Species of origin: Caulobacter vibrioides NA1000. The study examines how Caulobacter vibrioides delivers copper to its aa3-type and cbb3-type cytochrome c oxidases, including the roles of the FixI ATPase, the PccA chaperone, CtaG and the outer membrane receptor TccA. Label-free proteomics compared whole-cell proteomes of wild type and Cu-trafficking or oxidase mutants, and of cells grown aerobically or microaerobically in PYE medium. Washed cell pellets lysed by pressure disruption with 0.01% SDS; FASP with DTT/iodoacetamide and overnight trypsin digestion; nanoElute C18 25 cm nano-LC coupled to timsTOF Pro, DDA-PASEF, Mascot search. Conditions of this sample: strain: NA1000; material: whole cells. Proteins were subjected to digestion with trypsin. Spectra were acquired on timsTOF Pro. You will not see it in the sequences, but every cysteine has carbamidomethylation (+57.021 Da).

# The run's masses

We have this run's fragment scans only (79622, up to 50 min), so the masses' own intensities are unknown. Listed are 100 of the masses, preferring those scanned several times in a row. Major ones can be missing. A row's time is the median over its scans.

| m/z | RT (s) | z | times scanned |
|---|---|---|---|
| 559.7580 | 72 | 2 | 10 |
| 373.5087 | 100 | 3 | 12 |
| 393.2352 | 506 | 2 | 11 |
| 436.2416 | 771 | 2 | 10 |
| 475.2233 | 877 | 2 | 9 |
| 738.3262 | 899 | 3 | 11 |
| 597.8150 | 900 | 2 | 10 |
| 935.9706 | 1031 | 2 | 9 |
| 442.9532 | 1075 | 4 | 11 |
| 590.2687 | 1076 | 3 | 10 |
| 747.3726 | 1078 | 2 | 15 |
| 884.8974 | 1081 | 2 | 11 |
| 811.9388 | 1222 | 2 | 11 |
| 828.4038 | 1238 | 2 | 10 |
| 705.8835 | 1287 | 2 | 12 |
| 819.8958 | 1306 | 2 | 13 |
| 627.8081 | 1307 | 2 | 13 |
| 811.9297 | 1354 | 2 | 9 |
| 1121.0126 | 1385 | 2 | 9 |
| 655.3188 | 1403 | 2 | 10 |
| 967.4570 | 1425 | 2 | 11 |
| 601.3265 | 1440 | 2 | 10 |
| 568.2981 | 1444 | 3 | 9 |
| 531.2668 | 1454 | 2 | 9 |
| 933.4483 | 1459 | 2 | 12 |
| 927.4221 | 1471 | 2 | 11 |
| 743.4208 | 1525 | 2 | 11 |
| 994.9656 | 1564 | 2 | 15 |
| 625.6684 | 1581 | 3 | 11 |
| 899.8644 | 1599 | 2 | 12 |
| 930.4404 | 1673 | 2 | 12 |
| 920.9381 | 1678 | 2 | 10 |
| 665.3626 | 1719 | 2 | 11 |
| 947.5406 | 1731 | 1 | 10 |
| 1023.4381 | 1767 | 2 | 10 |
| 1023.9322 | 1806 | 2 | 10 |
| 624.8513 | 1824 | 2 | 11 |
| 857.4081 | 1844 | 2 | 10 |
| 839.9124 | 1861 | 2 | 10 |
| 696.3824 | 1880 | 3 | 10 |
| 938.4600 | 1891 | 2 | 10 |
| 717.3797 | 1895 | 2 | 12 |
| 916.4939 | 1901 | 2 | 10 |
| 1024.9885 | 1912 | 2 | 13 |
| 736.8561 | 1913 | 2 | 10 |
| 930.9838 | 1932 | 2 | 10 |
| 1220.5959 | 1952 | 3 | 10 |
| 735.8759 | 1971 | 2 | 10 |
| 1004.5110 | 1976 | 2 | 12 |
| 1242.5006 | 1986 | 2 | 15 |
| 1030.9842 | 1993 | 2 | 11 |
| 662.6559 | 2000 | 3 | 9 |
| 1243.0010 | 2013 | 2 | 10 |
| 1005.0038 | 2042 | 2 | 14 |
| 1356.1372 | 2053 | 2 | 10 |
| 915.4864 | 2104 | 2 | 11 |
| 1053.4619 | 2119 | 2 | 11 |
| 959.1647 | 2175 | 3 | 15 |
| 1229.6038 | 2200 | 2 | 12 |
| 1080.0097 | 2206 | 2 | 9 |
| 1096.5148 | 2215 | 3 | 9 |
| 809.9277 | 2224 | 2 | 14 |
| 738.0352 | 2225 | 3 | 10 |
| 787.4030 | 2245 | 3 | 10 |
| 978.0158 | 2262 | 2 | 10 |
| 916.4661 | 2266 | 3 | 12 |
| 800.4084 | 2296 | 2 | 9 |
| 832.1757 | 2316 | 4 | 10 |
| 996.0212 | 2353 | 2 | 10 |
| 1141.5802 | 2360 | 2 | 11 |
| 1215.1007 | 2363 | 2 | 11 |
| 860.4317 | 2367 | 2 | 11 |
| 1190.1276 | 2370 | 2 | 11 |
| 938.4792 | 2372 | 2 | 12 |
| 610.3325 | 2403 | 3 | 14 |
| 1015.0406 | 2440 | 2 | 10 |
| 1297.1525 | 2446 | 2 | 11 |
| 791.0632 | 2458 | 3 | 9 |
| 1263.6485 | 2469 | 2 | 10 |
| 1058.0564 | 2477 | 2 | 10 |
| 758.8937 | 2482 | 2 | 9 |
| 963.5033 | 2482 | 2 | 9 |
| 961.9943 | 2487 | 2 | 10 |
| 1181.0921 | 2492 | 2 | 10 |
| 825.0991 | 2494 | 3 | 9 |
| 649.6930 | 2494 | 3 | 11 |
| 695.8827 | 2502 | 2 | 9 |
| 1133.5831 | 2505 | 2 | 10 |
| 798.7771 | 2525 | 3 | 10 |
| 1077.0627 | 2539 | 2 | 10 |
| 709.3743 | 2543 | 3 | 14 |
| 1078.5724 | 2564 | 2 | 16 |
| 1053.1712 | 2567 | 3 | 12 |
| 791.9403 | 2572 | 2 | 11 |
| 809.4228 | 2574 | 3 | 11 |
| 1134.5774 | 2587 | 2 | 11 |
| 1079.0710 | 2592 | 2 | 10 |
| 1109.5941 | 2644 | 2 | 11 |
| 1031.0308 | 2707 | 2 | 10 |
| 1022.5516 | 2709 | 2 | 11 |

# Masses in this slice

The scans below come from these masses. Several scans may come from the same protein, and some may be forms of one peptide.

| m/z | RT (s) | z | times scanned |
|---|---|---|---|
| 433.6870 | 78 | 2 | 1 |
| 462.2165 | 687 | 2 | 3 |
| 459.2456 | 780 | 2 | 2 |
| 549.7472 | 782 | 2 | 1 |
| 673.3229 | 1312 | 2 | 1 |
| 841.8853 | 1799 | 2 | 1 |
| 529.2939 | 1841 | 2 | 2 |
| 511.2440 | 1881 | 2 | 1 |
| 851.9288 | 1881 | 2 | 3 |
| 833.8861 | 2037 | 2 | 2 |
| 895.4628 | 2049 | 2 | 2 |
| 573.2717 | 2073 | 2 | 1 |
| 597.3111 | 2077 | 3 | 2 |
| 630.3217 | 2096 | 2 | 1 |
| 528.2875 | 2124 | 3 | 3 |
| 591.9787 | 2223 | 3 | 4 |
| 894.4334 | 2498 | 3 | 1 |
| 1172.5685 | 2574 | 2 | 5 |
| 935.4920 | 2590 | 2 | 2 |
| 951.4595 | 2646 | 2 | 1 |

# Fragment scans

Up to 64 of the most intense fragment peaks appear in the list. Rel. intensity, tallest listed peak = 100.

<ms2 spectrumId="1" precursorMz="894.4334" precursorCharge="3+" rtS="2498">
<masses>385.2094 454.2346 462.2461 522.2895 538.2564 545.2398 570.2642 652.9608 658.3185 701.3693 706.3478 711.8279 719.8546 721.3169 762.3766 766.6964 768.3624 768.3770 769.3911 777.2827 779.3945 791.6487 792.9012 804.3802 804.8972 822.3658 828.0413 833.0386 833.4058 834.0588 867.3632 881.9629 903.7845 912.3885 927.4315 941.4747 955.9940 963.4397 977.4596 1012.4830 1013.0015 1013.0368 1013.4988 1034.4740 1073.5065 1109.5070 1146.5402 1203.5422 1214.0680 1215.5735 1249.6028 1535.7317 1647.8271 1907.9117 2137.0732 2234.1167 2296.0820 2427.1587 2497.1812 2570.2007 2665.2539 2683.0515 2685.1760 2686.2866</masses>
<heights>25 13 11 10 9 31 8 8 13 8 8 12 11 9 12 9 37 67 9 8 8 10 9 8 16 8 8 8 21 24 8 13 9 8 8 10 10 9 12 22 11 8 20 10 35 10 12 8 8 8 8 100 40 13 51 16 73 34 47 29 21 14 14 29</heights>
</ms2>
Peak identities:
385.2094 → b4
462.2461 → internal PHVQ
545.2398 → b5
658.3185 → b6
719.8546 → y13++
768.3770 → y14++
977.4596 → y9
1012.4830 → y18++
1146.5402 → b10
1535.7317 → y14
2137.0732 → y19
2497.1812 → y22
Leading candidate: LAAECLDM(ox)LIPHVQPGVSSDELDR - 90%
Source protein: Methionine aminopeptidase (map, A0A0H3C9X3)

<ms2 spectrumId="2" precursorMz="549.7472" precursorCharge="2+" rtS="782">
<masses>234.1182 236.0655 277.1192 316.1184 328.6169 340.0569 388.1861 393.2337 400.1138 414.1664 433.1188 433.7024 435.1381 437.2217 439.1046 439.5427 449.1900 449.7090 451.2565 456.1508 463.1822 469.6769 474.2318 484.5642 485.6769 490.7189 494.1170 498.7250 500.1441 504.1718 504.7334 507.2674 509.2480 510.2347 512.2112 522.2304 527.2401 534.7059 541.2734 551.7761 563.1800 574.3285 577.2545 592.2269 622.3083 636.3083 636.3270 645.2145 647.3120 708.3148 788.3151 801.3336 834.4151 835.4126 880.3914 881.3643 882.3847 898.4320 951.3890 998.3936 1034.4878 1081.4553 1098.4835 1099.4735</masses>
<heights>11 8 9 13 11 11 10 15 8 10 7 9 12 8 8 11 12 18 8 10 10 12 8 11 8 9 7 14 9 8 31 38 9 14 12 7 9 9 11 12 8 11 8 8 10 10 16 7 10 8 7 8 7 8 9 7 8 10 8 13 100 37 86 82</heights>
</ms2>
Peak identities:
316.1184 → b3
449.7090 → y7++
463.1822 → b4
507.2674 → y4
592.2269 → b5
636.3083 → y5
834.4151 → y7-CH4SO
835.4126 → y7-CH4SO 13C
880.3914 → y7-H2O
1098.4835 → precursor
Leading candidate: AEDFEGM(ox)RK - 90%
Source protein: Methionine aminopeptidase (map, A0A0H3C9X3)

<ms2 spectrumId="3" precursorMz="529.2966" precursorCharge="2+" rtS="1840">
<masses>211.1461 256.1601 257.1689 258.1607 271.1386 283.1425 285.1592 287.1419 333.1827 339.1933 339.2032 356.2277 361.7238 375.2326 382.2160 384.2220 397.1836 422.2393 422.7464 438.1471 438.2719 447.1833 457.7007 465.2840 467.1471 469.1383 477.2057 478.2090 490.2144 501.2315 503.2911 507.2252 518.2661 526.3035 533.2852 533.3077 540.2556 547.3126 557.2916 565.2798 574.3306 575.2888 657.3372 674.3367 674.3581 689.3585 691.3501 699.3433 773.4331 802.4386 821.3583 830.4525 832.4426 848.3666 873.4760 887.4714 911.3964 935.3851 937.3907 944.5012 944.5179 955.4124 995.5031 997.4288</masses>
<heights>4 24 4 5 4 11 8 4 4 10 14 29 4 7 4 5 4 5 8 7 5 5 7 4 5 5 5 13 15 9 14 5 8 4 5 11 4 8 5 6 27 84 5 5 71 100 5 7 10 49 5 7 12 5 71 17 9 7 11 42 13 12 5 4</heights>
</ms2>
Peak identities: none made
Leading candidate: no peptide assigned

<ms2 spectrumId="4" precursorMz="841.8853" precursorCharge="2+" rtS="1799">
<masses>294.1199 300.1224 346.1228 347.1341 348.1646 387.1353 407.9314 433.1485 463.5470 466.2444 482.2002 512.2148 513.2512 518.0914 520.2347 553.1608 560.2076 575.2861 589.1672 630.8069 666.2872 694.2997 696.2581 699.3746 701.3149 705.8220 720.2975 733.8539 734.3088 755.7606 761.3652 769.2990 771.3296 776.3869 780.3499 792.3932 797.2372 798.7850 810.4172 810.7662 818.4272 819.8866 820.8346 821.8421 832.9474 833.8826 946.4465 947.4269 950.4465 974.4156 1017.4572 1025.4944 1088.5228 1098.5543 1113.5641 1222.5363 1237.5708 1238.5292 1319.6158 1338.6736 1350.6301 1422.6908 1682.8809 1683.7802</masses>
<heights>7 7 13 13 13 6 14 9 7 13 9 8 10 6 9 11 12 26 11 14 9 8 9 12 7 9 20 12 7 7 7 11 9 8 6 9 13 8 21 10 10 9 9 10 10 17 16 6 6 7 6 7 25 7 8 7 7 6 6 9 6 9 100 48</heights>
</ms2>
Peak identities:
347.1341 → b3
575.2861 → y6
666.2872 → b6
720.2975 → b7-NH3
946.4465 → y9
1017.4572 → y10
1088.5228 → y11
1222.5363 → b11
1319.6158 → y13-NH3
Leading candidate: AM(ox)QTFAAWNANEGAGK - 90%
Source protein: LacI-family transcriptional regulator (CCNA_01020, A0A0H3C5A4)

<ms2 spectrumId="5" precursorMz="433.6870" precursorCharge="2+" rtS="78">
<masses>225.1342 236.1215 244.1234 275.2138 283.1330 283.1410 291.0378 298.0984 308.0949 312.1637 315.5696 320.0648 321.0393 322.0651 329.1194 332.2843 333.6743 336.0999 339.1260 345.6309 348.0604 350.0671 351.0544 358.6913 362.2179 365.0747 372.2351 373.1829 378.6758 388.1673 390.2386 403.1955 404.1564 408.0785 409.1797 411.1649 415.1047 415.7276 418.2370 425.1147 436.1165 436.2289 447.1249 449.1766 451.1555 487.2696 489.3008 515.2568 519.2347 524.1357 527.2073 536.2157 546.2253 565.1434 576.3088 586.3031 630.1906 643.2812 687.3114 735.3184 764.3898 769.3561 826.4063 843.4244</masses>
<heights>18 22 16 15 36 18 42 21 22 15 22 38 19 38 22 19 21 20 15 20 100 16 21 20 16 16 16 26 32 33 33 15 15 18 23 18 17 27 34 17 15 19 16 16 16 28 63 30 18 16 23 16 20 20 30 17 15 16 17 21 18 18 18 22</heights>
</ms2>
Peak identities: none made
Leading candidate: unidentified

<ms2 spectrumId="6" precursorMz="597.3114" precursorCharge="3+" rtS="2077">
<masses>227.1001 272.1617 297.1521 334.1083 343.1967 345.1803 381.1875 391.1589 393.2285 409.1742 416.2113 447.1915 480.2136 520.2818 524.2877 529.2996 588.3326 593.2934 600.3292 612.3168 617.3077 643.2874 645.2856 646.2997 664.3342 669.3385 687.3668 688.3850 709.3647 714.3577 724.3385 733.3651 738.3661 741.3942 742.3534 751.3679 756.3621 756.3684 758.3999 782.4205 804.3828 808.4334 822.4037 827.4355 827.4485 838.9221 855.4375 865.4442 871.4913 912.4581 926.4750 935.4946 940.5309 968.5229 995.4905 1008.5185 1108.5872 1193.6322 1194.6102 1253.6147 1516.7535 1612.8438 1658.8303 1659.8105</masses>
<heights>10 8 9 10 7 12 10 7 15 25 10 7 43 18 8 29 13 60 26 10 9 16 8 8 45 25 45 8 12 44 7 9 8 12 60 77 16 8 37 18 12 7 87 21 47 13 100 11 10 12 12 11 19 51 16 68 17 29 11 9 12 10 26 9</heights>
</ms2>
Peak identities:
272.1617 → internal LAS
297.1521 → y5++
334.1083 → internal AM(ox)D
343.1967 → internal LASA
345.1803 → y3-CH4SO
381.1875 → internal HSGV
409.1742 → y3
416.2113 → y4-CH4SO
447.1915 → internal LAM(ox)D
480.2136 → y4
520.2818 → b10++
529.2996 → y5-CH4SO
593.2934 → y5
612.3168 → b5
643.2874 → internal PYTHSG
664.3342 → y6
687.3668 → y7-CH4SO
738.3661 → b7-H2O
751.3679 → y7
756.3684 → b7
822.4037 → y8
838.9221 → y16++
855.4375 → b8
871.4913 → y9-CH4SO
935.4946 → y9
940.5309 → a9
968.5229 → b9
1108.5872 → b11-H2O
1612.8438 → y16-CH4SO
1658.8303 → y16-H2O
1659.8105 → y16-NH3
Leading candidate: LPYTHSGVLASALAM(ox)DK - 99%
Source protein: D-alanine--D-alanine ligase (ddl, Q9A5A9)

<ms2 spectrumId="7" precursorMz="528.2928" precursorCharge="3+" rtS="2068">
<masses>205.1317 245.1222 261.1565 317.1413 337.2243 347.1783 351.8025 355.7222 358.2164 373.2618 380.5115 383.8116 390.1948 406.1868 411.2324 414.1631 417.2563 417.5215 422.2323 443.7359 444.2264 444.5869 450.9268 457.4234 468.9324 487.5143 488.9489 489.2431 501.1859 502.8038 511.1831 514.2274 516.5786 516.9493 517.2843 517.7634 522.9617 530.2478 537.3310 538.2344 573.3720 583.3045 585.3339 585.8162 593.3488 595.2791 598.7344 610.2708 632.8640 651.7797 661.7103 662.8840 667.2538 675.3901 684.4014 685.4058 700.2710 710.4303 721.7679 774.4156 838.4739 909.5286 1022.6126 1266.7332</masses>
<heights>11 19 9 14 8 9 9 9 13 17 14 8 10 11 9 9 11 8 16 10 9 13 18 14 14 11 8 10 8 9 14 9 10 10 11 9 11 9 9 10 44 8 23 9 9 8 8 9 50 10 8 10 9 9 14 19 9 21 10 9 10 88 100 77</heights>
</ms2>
Peak identities:
317.1413 → b3
355.7222 → y6++
373.2618 → y3
411.2324 → y7-NH3++
502.8038 → y9-H2O++
573.3720 → y5
585.3339 → y10++
675.3901 → y12-H2O++
684.4014 → y12++
710.4303 → y6
838.4739 → y7
909.5286 → y8
1022.6126 → y9
1266.7332 → y11
Leading candidate: TNTPFLAQHSLVVR - 99%
Source protein: LacI-family transcriptional regulator (CCNA_01020, A0A0H3C5A4)

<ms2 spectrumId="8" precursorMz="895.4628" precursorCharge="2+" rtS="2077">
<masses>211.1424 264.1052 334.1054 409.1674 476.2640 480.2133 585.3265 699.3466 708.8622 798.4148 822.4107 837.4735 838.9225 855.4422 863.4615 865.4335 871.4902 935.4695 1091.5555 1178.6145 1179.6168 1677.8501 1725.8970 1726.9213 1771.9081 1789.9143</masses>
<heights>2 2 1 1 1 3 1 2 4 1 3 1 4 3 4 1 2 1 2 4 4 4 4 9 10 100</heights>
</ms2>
The same neutral mass as scan 6, in a different charge state and at about the same time. Shared peaks include scan 6's b8, y3, y4, y8 and y16++.
Peak identities:
211.1424 → b2
409.1674 → y3
480.2133 → y4
699.3466 → b6
708.8622 → y14++
822.4107 → y8
838.9225 → y16++
855.4422 → b8
863.4615 → precursor-CH4SO++
871.4902 → y9-CH4SO
935.4695 → y9
1091.5555 → y11
1178.6145 → y12
1179.6168 → b12-H2O
1789.9143 → precursor
Leading candidate: LPYTHSGVLASALAM(ox)DK - 99%
Source protein: D-alanine--D-alanine ligase (ddl, Q9A5A9)

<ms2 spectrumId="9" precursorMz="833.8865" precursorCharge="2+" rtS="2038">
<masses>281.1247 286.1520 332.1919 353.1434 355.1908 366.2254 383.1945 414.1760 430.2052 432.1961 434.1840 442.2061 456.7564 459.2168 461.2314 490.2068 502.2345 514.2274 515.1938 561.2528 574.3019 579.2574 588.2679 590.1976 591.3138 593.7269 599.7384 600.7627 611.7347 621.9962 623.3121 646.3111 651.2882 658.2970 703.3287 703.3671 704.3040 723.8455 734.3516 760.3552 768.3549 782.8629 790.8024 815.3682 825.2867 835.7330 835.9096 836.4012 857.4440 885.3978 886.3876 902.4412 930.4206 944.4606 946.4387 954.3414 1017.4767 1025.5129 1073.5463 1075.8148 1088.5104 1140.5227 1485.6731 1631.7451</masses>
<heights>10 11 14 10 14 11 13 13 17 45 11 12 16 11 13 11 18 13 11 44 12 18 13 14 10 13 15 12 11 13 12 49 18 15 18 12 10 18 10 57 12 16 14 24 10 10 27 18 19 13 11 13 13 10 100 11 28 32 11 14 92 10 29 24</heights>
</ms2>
Compared with scan 4, this peptide measures about 16.00 Da lighter. Recurring here: that scan's y9, y10 and y11.
Peak identities:
332.1919 → y4
414.1760 → b4-H2O
432.1961 → b4
461.2314 → y5
561.2528 → b5-H2O
579.2574 → b5
646.3111 → y7
703.3287 → b7-H2O
704.3040 → b7-NH3
723.8455 → y14-H2O++
760.3552 → y8
946.4387 → y9
1017.4767 → y10
1088.5104 → y11
Leading candidate: AMQTFAAWNANEGAGK - 99%
Source protein: LacI-family transcriptional regulator (CCNA_01020, A0A0H3C5A4)

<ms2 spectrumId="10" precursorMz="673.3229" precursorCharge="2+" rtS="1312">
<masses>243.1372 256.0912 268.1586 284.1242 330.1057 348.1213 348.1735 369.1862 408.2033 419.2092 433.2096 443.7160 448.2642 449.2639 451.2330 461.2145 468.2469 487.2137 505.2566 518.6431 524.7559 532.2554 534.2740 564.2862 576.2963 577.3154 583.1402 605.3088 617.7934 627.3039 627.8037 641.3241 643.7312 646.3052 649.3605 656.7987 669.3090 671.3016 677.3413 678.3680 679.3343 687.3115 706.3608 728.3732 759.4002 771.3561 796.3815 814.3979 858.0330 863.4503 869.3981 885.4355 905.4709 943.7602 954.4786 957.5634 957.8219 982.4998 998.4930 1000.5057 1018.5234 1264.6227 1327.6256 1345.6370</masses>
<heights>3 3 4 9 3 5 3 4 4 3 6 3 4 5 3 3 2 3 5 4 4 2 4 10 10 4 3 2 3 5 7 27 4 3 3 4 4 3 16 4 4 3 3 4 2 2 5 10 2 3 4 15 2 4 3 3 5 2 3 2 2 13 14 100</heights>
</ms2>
Peak identities:
284.1242 → b3-CH4SO
330.1057 → b3-H2O
348.1213 → b3
433.2096 → a4
451.2330 → internal ELAH
461.2145 → b4
468.2469 → b5-CH4SO
505.2566 → y4
564.2862 → y10++
576.2963 → y5
605.3088 → b6-CH4SO
641.3241 → precursor-CH4SO++
669.3090 → b6
677.3413 → y6
796.3815 → y7-H2O
814.3979 → y7
885.4355 → y8
954.4786 → b9
1345.6370 → precursor
Leading candidate: M(ox)AELAHTALGCR - 99%
Source protein: D-alanine--D-alanine ligase (ddl, Q9A5A9)

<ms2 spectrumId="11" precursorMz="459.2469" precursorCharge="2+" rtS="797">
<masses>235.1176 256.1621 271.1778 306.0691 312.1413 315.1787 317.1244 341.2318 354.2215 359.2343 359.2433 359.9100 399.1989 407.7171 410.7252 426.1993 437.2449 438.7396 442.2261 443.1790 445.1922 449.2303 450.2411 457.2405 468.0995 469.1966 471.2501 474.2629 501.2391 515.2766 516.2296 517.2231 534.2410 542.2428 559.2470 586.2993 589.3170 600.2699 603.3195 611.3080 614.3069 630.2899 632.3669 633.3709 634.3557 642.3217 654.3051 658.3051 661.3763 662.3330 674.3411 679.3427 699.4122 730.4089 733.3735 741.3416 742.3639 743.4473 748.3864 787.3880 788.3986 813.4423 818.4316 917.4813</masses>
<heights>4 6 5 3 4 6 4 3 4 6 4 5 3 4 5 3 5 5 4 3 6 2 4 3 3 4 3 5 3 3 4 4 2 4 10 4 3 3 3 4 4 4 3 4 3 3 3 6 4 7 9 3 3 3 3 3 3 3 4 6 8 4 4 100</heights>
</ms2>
Peak identities:
271.1778 → y2-NH3
315.1787 → b3
341.2318 → y3-H2O
359.2433 → y3
450.2411 → precursor-H2O++
457.2405 → y4-NH3
474.2629 → y4
559.2470 → b5
603.3195 → y5
630.2899 → b6
674.3411 → y6
917.4813 → precursor
Leading candidate: SRAEDALR - 90%
Source protein: Uncharacterized protein (CC_1095, Q9A999)

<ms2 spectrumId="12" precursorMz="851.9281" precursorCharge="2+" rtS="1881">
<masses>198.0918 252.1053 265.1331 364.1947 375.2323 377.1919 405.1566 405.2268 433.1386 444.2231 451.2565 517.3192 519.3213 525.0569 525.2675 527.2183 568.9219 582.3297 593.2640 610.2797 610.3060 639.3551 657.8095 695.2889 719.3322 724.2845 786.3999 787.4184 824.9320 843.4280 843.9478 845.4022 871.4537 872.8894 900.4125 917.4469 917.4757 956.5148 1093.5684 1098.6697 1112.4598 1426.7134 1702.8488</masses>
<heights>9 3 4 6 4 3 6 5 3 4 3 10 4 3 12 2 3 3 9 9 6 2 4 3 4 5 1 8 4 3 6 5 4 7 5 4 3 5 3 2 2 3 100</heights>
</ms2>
Peak identities:
252.1053 → b2
517.3192 → y4
610.2797 → b5
786.3999 → y7
843.4280 → precursor-NH3++
900.4125 → b8-NH3
917.4469 → b8
956.5148 → y9
1093.5684 → y10
1702.8488 → precursor
Leading candidate: NHVVCHGIPGDWALK - 90%
Source protein: Methionine aminopeptidase (map, A0A0H3C9X3)

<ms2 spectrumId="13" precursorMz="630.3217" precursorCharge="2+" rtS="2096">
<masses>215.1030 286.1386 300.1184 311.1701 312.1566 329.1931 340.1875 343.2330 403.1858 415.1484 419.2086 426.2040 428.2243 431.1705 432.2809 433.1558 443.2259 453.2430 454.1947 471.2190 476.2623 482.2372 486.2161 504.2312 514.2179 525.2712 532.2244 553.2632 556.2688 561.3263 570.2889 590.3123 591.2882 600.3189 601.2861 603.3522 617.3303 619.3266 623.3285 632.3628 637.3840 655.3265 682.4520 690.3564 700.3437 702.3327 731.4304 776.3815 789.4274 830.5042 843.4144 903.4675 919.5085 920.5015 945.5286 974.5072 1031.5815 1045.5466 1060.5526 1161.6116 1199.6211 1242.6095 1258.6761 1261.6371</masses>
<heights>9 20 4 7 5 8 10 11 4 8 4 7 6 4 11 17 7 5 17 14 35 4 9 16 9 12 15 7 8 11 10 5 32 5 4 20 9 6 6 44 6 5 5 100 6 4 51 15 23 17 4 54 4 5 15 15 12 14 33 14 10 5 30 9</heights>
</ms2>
Peak identities:
215.1030 → b2
286.1386 → b3
329.1931 → y3
443.2259 → a5
454.1947 → b5-NH3
471.2190 → b5
476.2623 → y4
553.2632 → b6-NH3
570.2889 → b6
591.2882 → y5
690.3564 → y6
789.4274 → y7
903.4675 → y8
974.5072 → y9
1045.5466 → y10
Leading candidate: VDAANVVDFGPR - 99%
Source protein: DUF484 domain-containing protein (CCNA_00350, A0A0H3C6L2)

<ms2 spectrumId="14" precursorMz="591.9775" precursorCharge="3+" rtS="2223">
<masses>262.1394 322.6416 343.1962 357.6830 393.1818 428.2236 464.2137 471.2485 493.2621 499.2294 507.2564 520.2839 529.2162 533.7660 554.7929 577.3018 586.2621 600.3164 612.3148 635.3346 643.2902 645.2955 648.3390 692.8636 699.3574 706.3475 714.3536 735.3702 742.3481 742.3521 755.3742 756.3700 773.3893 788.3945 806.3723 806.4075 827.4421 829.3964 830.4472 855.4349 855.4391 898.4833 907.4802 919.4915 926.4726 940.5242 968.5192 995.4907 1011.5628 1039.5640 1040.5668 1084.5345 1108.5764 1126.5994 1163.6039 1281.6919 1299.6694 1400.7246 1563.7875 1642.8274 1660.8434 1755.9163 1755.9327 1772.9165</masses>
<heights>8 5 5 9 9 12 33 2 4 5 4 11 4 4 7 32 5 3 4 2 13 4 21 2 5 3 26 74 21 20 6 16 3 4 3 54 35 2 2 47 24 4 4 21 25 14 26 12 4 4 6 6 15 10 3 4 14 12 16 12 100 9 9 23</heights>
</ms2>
Relative to scan 8, this peptide measures about 16.00 Da lighter. Recurring here: scan 8's b6 and b8. Moved by the same mass: that scan's y4 to 464.2137, y8 to 806.4075.
Peak identities:
262.1394 → y2
343.1962 → internal LASA
393.1818 → y3
428.2236 → b8++
464.2137 → y4
499.2294 → internal PYTH
520.2839 → b10++
554.7929 → b11-H2O++
577.3018 → y5
586.2621 → internal PYTHS
612.3148 → b5
648.3390 → y6
699.3574 → b6
735.3702 → y7
756.3700 → b7
773.3893 → y15-H2O++
788.3945 → y8-H2O
806.4075 → y8
827.4421 → a8
855.4349 → b8
919.4915 → y9
940.5242 → a9
968.5192 → b9
1011.5628 → a10
1039.5640 → b10
1108.5764 → b11-H2O
1126.5994 → b11
1299.6694 → y13
1400.7246 → y14
1563.7875 → y15
1642.8274 → y16-H2O
1660.8434 → y16
Leading candidate: LPYTHSGVLASALAMDK - 99%
Source protein: D-alanine--D-alanine ligase (ddl, Q9A5A9)

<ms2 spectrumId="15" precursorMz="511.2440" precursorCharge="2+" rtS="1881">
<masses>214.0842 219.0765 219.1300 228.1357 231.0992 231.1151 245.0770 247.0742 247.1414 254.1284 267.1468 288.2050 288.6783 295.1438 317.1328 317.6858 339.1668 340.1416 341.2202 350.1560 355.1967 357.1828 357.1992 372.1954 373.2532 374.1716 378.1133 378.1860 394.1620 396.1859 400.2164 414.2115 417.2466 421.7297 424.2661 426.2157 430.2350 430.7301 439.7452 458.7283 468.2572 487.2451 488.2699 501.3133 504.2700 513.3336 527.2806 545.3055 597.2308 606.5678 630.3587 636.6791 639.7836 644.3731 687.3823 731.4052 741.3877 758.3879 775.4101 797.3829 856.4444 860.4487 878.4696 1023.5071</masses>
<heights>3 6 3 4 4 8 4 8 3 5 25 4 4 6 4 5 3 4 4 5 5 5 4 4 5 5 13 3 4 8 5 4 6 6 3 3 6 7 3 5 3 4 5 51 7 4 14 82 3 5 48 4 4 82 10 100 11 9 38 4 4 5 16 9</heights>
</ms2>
Peak identities:
219.0765 → a2
247.0742 → b2
288.2050 → y2
378.1133 → b3
400.2164 → y3-NH3
417.2466 → y3
545.3055 → y4
644.3731 → y5
758.3879 → y6-NH3
775.4101 → y6
Leading candidate: DMMVQELR - 99%
Source protein: Uncharacterized protein (CC_1095, Q9A999)

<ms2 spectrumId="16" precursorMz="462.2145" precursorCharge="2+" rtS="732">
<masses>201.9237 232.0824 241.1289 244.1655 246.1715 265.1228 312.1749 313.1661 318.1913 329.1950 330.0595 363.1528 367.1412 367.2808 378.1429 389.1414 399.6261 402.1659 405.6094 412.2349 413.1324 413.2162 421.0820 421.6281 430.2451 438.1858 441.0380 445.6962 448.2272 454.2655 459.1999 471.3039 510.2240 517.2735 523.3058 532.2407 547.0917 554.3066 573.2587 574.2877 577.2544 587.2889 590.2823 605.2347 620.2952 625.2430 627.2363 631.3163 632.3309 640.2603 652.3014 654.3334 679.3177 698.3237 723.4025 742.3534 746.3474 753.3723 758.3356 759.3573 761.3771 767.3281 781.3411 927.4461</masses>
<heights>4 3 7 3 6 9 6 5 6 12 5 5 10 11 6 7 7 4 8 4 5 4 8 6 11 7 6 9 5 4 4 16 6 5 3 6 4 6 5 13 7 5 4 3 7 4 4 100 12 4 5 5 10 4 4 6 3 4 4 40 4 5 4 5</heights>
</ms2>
Peak identities:
265.1228 → a2
329.1950 → y3
389.1414 → b4-H2O
412.2349 → y4-H2O
413.2162 → y4-NH3
430.2451 → y4
517.2735 → y5
574.2877 → y6
631.3163 → y7
742.3534 → y8-H2O
Leading candidate: YEGGSTPGR - 99%
Source protein: Uncharacterized protein (CC_1095, Q9A999)

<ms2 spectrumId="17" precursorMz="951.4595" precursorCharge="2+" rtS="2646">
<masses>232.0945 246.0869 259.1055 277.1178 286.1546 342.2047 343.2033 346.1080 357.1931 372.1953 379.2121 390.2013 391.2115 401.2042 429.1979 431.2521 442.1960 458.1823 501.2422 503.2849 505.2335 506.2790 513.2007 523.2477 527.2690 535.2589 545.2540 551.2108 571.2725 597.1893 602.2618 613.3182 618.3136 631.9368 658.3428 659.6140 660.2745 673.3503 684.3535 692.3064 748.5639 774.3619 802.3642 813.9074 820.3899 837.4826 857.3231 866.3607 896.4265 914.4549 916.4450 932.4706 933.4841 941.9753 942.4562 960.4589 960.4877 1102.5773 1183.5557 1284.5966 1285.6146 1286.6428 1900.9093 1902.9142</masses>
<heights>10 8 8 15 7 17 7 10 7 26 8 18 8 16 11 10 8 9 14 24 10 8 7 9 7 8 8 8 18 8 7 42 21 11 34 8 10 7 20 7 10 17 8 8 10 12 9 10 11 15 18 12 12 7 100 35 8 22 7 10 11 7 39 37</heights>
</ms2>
Peak identities:
259.1055 → b2-H2O
277.1178 → b2
372.1953 → b3-H2O
390.2013 → b3
501.2422 → y3
503.2849 → b4
618.3136 → b5
774.3619 → y5
932.4706 → a9
942.4562 → y7
960.4589 → b9
1284.5966 → y11
Leading candidate: EFILDN(deam)GGLPACLYYR - 80%
Source protein: Methionine aminopeptidase (map, A0A0H3C9X3), if the peptide is right

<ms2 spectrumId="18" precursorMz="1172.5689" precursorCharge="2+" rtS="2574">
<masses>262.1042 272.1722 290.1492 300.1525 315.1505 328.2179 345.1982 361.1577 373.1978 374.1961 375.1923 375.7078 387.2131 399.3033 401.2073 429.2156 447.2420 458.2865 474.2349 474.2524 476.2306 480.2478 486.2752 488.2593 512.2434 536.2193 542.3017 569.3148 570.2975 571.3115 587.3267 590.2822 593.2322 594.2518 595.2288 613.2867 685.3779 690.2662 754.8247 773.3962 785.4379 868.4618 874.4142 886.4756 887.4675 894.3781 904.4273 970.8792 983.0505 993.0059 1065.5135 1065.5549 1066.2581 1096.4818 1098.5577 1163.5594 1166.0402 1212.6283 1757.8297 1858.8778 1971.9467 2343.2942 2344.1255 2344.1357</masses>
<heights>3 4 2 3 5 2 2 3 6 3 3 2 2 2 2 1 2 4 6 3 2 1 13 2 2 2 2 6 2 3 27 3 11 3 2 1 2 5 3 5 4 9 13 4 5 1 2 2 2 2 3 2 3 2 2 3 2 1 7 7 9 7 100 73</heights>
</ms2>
Peak identities:
290.1492 → y2
345.1982 → a3
373.1978 → b3
401.2073 → internal TPTT
458.2865 → a4
486.2752 → b4
536.2193 → y4
569.3148 → b5-H2O
587.3267 → b5
593.2322 → y5
785.4379 → b7
868.4618 → b8-H2O
874.4142 → y8
886.4756 → b8
1098.5577 → b10
1163.5594 → precursor-H2O++
1757.8297 → y16
1858.8778 → y17
1971.9467 → y18
2344.1357 → precursor
Leading candidate: CVLITPTTPDPQFPAIGMDDR - 99%
Source protein: LacI-family transcriptional regulator (CCNA_01020, A0A0H3C5A4)

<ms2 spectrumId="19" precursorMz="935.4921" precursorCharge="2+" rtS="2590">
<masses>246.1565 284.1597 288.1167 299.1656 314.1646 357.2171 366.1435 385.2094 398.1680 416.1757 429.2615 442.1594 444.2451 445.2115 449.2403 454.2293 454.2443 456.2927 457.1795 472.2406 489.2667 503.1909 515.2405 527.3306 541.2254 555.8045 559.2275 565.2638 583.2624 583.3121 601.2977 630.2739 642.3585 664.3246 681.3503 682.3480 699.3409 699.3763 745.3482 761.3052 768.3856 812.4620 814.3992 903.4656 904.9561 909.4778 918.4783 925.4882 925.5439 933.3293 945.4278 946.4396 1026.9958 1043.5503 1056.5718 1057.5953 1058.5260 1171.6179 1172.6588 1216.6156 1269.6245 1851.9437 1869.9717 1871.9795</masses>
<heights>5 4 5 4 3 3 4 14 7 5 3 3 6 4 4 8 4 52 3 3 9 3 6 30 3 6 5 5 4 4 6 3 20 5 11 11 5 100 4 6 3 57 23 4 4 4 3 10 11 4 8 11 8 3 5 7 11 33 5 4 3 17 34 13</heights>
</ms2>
Peak identities:
246.1565 → y2
385.2094 → b4
416.1757 → internal AESQ
444.2451 → a5
454.2293 → b5-H2O
456.2927 → y4
472.2406 → b5
527.3306 → y5
583.2624 → b6-NH3
642.3585 → y6
681.3503 → b7-H2O
682.3480 → b7-NH3
699.3763 → b7
812.4620 → y8
814.3992 → b8
925.5439 → y9
945.4278 → b9
1056.5718 → y10
1058.5260 → b10
1171.6179 → b11
1869.9717 → precursor
Leading candidate: ALAESQVDMLLGDAPIAR - 99%
Source protein: DUF484 domain-containing protein (CCNA_00350, A0A0H3C6L2)

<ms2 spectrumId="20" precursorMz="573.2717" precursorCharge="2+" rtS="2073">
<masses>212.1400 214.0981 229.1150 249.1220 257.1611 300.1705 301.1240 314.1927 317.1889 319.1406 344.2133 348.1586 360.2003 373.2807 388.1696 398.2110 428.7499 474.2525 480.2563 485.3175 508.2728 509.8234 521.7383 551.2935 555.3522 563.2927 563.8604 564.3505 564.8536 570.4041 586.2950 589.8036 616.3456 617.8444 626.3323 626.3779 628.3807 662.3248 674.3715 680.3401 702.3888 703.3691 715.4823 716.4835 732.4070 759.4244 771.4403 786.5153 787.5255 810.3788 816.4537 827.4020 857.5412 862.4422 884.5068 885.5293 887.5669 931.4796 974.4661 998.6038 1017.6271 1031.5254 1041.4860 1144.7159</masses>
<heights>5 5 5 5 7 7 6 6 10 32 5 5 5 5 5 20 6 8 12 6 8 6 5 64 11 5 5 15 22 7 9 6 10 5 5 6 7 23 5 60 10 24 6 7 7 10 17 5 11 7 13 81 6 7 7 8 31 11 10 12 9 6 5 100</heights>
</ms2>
Peak identities:
300.1705 → y3-NH3
301.1240 → b3-H2O
317.1889 → y3
319.1406 → b3
480.2563 → y4
551.2935 → y5
662.3248 → y6-H2O
680.3401 → y6
810.3788 → y7-NH3
827.4020 → y7
974.4661 → y8
Leading candidate: NGFFEAYAAR - 99%
Source protein: LacI-family transcriptional regulator (CCNA_01020, A0A0H3C5A4)

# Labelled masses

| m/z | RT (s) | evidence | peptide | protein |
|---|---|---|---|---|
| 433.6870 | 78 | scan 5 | unlabelled | - |
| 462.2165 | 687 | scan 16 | YEGGSTPGR | Uncharacterized protein (Q9A999) |
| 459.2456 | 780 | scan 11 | SRAEDALR | Uncharacterized protein (Q9A999) |
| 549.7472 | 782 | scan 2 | AEDFEGM(ox)RK | map |
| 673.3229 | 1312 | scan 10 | M(ox)AELAHTALGCR | ddl |
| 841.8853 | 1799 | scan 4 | AM(ox)QTFAAWNANEGAGK | LacI-family transcriptional regulator (A0A0H3C5A4) |
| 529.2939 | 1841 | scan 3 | unlabelled | - |
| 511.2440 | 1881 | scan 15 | DMMVQELR | Uncharacterized protein (Q9A999) |
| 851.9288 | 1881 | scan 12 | NHVVCHGIPGDWALK | map |
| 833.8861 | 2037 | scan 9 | AMQTFAAWNANEGAGK | LacI-family transcriptional regulator (A0A0H3C5A4) |
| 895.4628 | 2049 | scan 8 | LPYTHSGVLASALAM(ox)DK | ddl |
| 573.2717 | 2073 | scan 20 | NGFFEAYAAR | LacI-family transcriptional regulator (A0A0H3C5A4) |
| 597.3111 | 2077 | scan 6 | LPYTHSGVLASALAM(ox)DK | ddl |
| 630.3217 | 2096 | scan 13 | VDAANVVDFGPR | DUF484 domain-containing protein (A0A0H3C6L2) |
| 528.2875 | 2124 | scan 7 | TNTPFLAQHSLVVR | LacI-family transcriptional regulator (A0A0H3C5A4) |
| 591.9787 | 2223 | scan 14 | LPYTHSGVLASALAMDK | ddl |
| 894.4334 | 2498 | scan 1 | LAAECLDM(ox)LIPHVQPGVSSDELDR | map |
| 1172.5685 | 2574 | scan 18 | CVLITPTTPDPQFPAIGMDDR | LacI-family transcriptional regulator (A0A0H3C5A4) |
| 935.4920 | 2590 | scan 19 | ALAESQVDMLLGDAPIAR | DUF484 domain-containing protein (A0A0H3C6L2) |
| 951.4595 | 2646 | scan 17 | EFILDN(deam)GGLPACLYYR (uncertain) | map, if the peptide is right |

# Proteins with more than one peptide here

- Scans 1, 2 and 12: 3 peptides of Methionine aminopeptidase (map, A0A0H3C9X3). These scans cover residues 23-31, 35-58 and 88-102 of its 276 residues. Scan 17 may belong here too.
- Scans 4, 7, 9, 18 and 20: 4 peptides of LacI-family transcriptional regulator (CCNA_01020, A0A0H3C5A4). These scans cover residues 143-163, 198-207 and 302-331 of its 347 residues.
- Scans 6, 8, 10 and 14: 2 peptides of D-alanine--D-alanine ligase (ddl, Q9A5A9). These scans cover residues 92-108 and 248-259 of its 324 residues.
- Scans 11, 15 and 16: 3 peptides of Uncharacterized protein (CC_1095, Q9A999). These scans cover residues 172-180, 258-265 and 315-322 of its 331 residues.
- Scans 13 and 19: 2 peptides of DUF484 domain-containing protein (CCNA_00350, A0A0H3C6L2). These scans cover residues 43-54 and 136-153 of its 226 residues.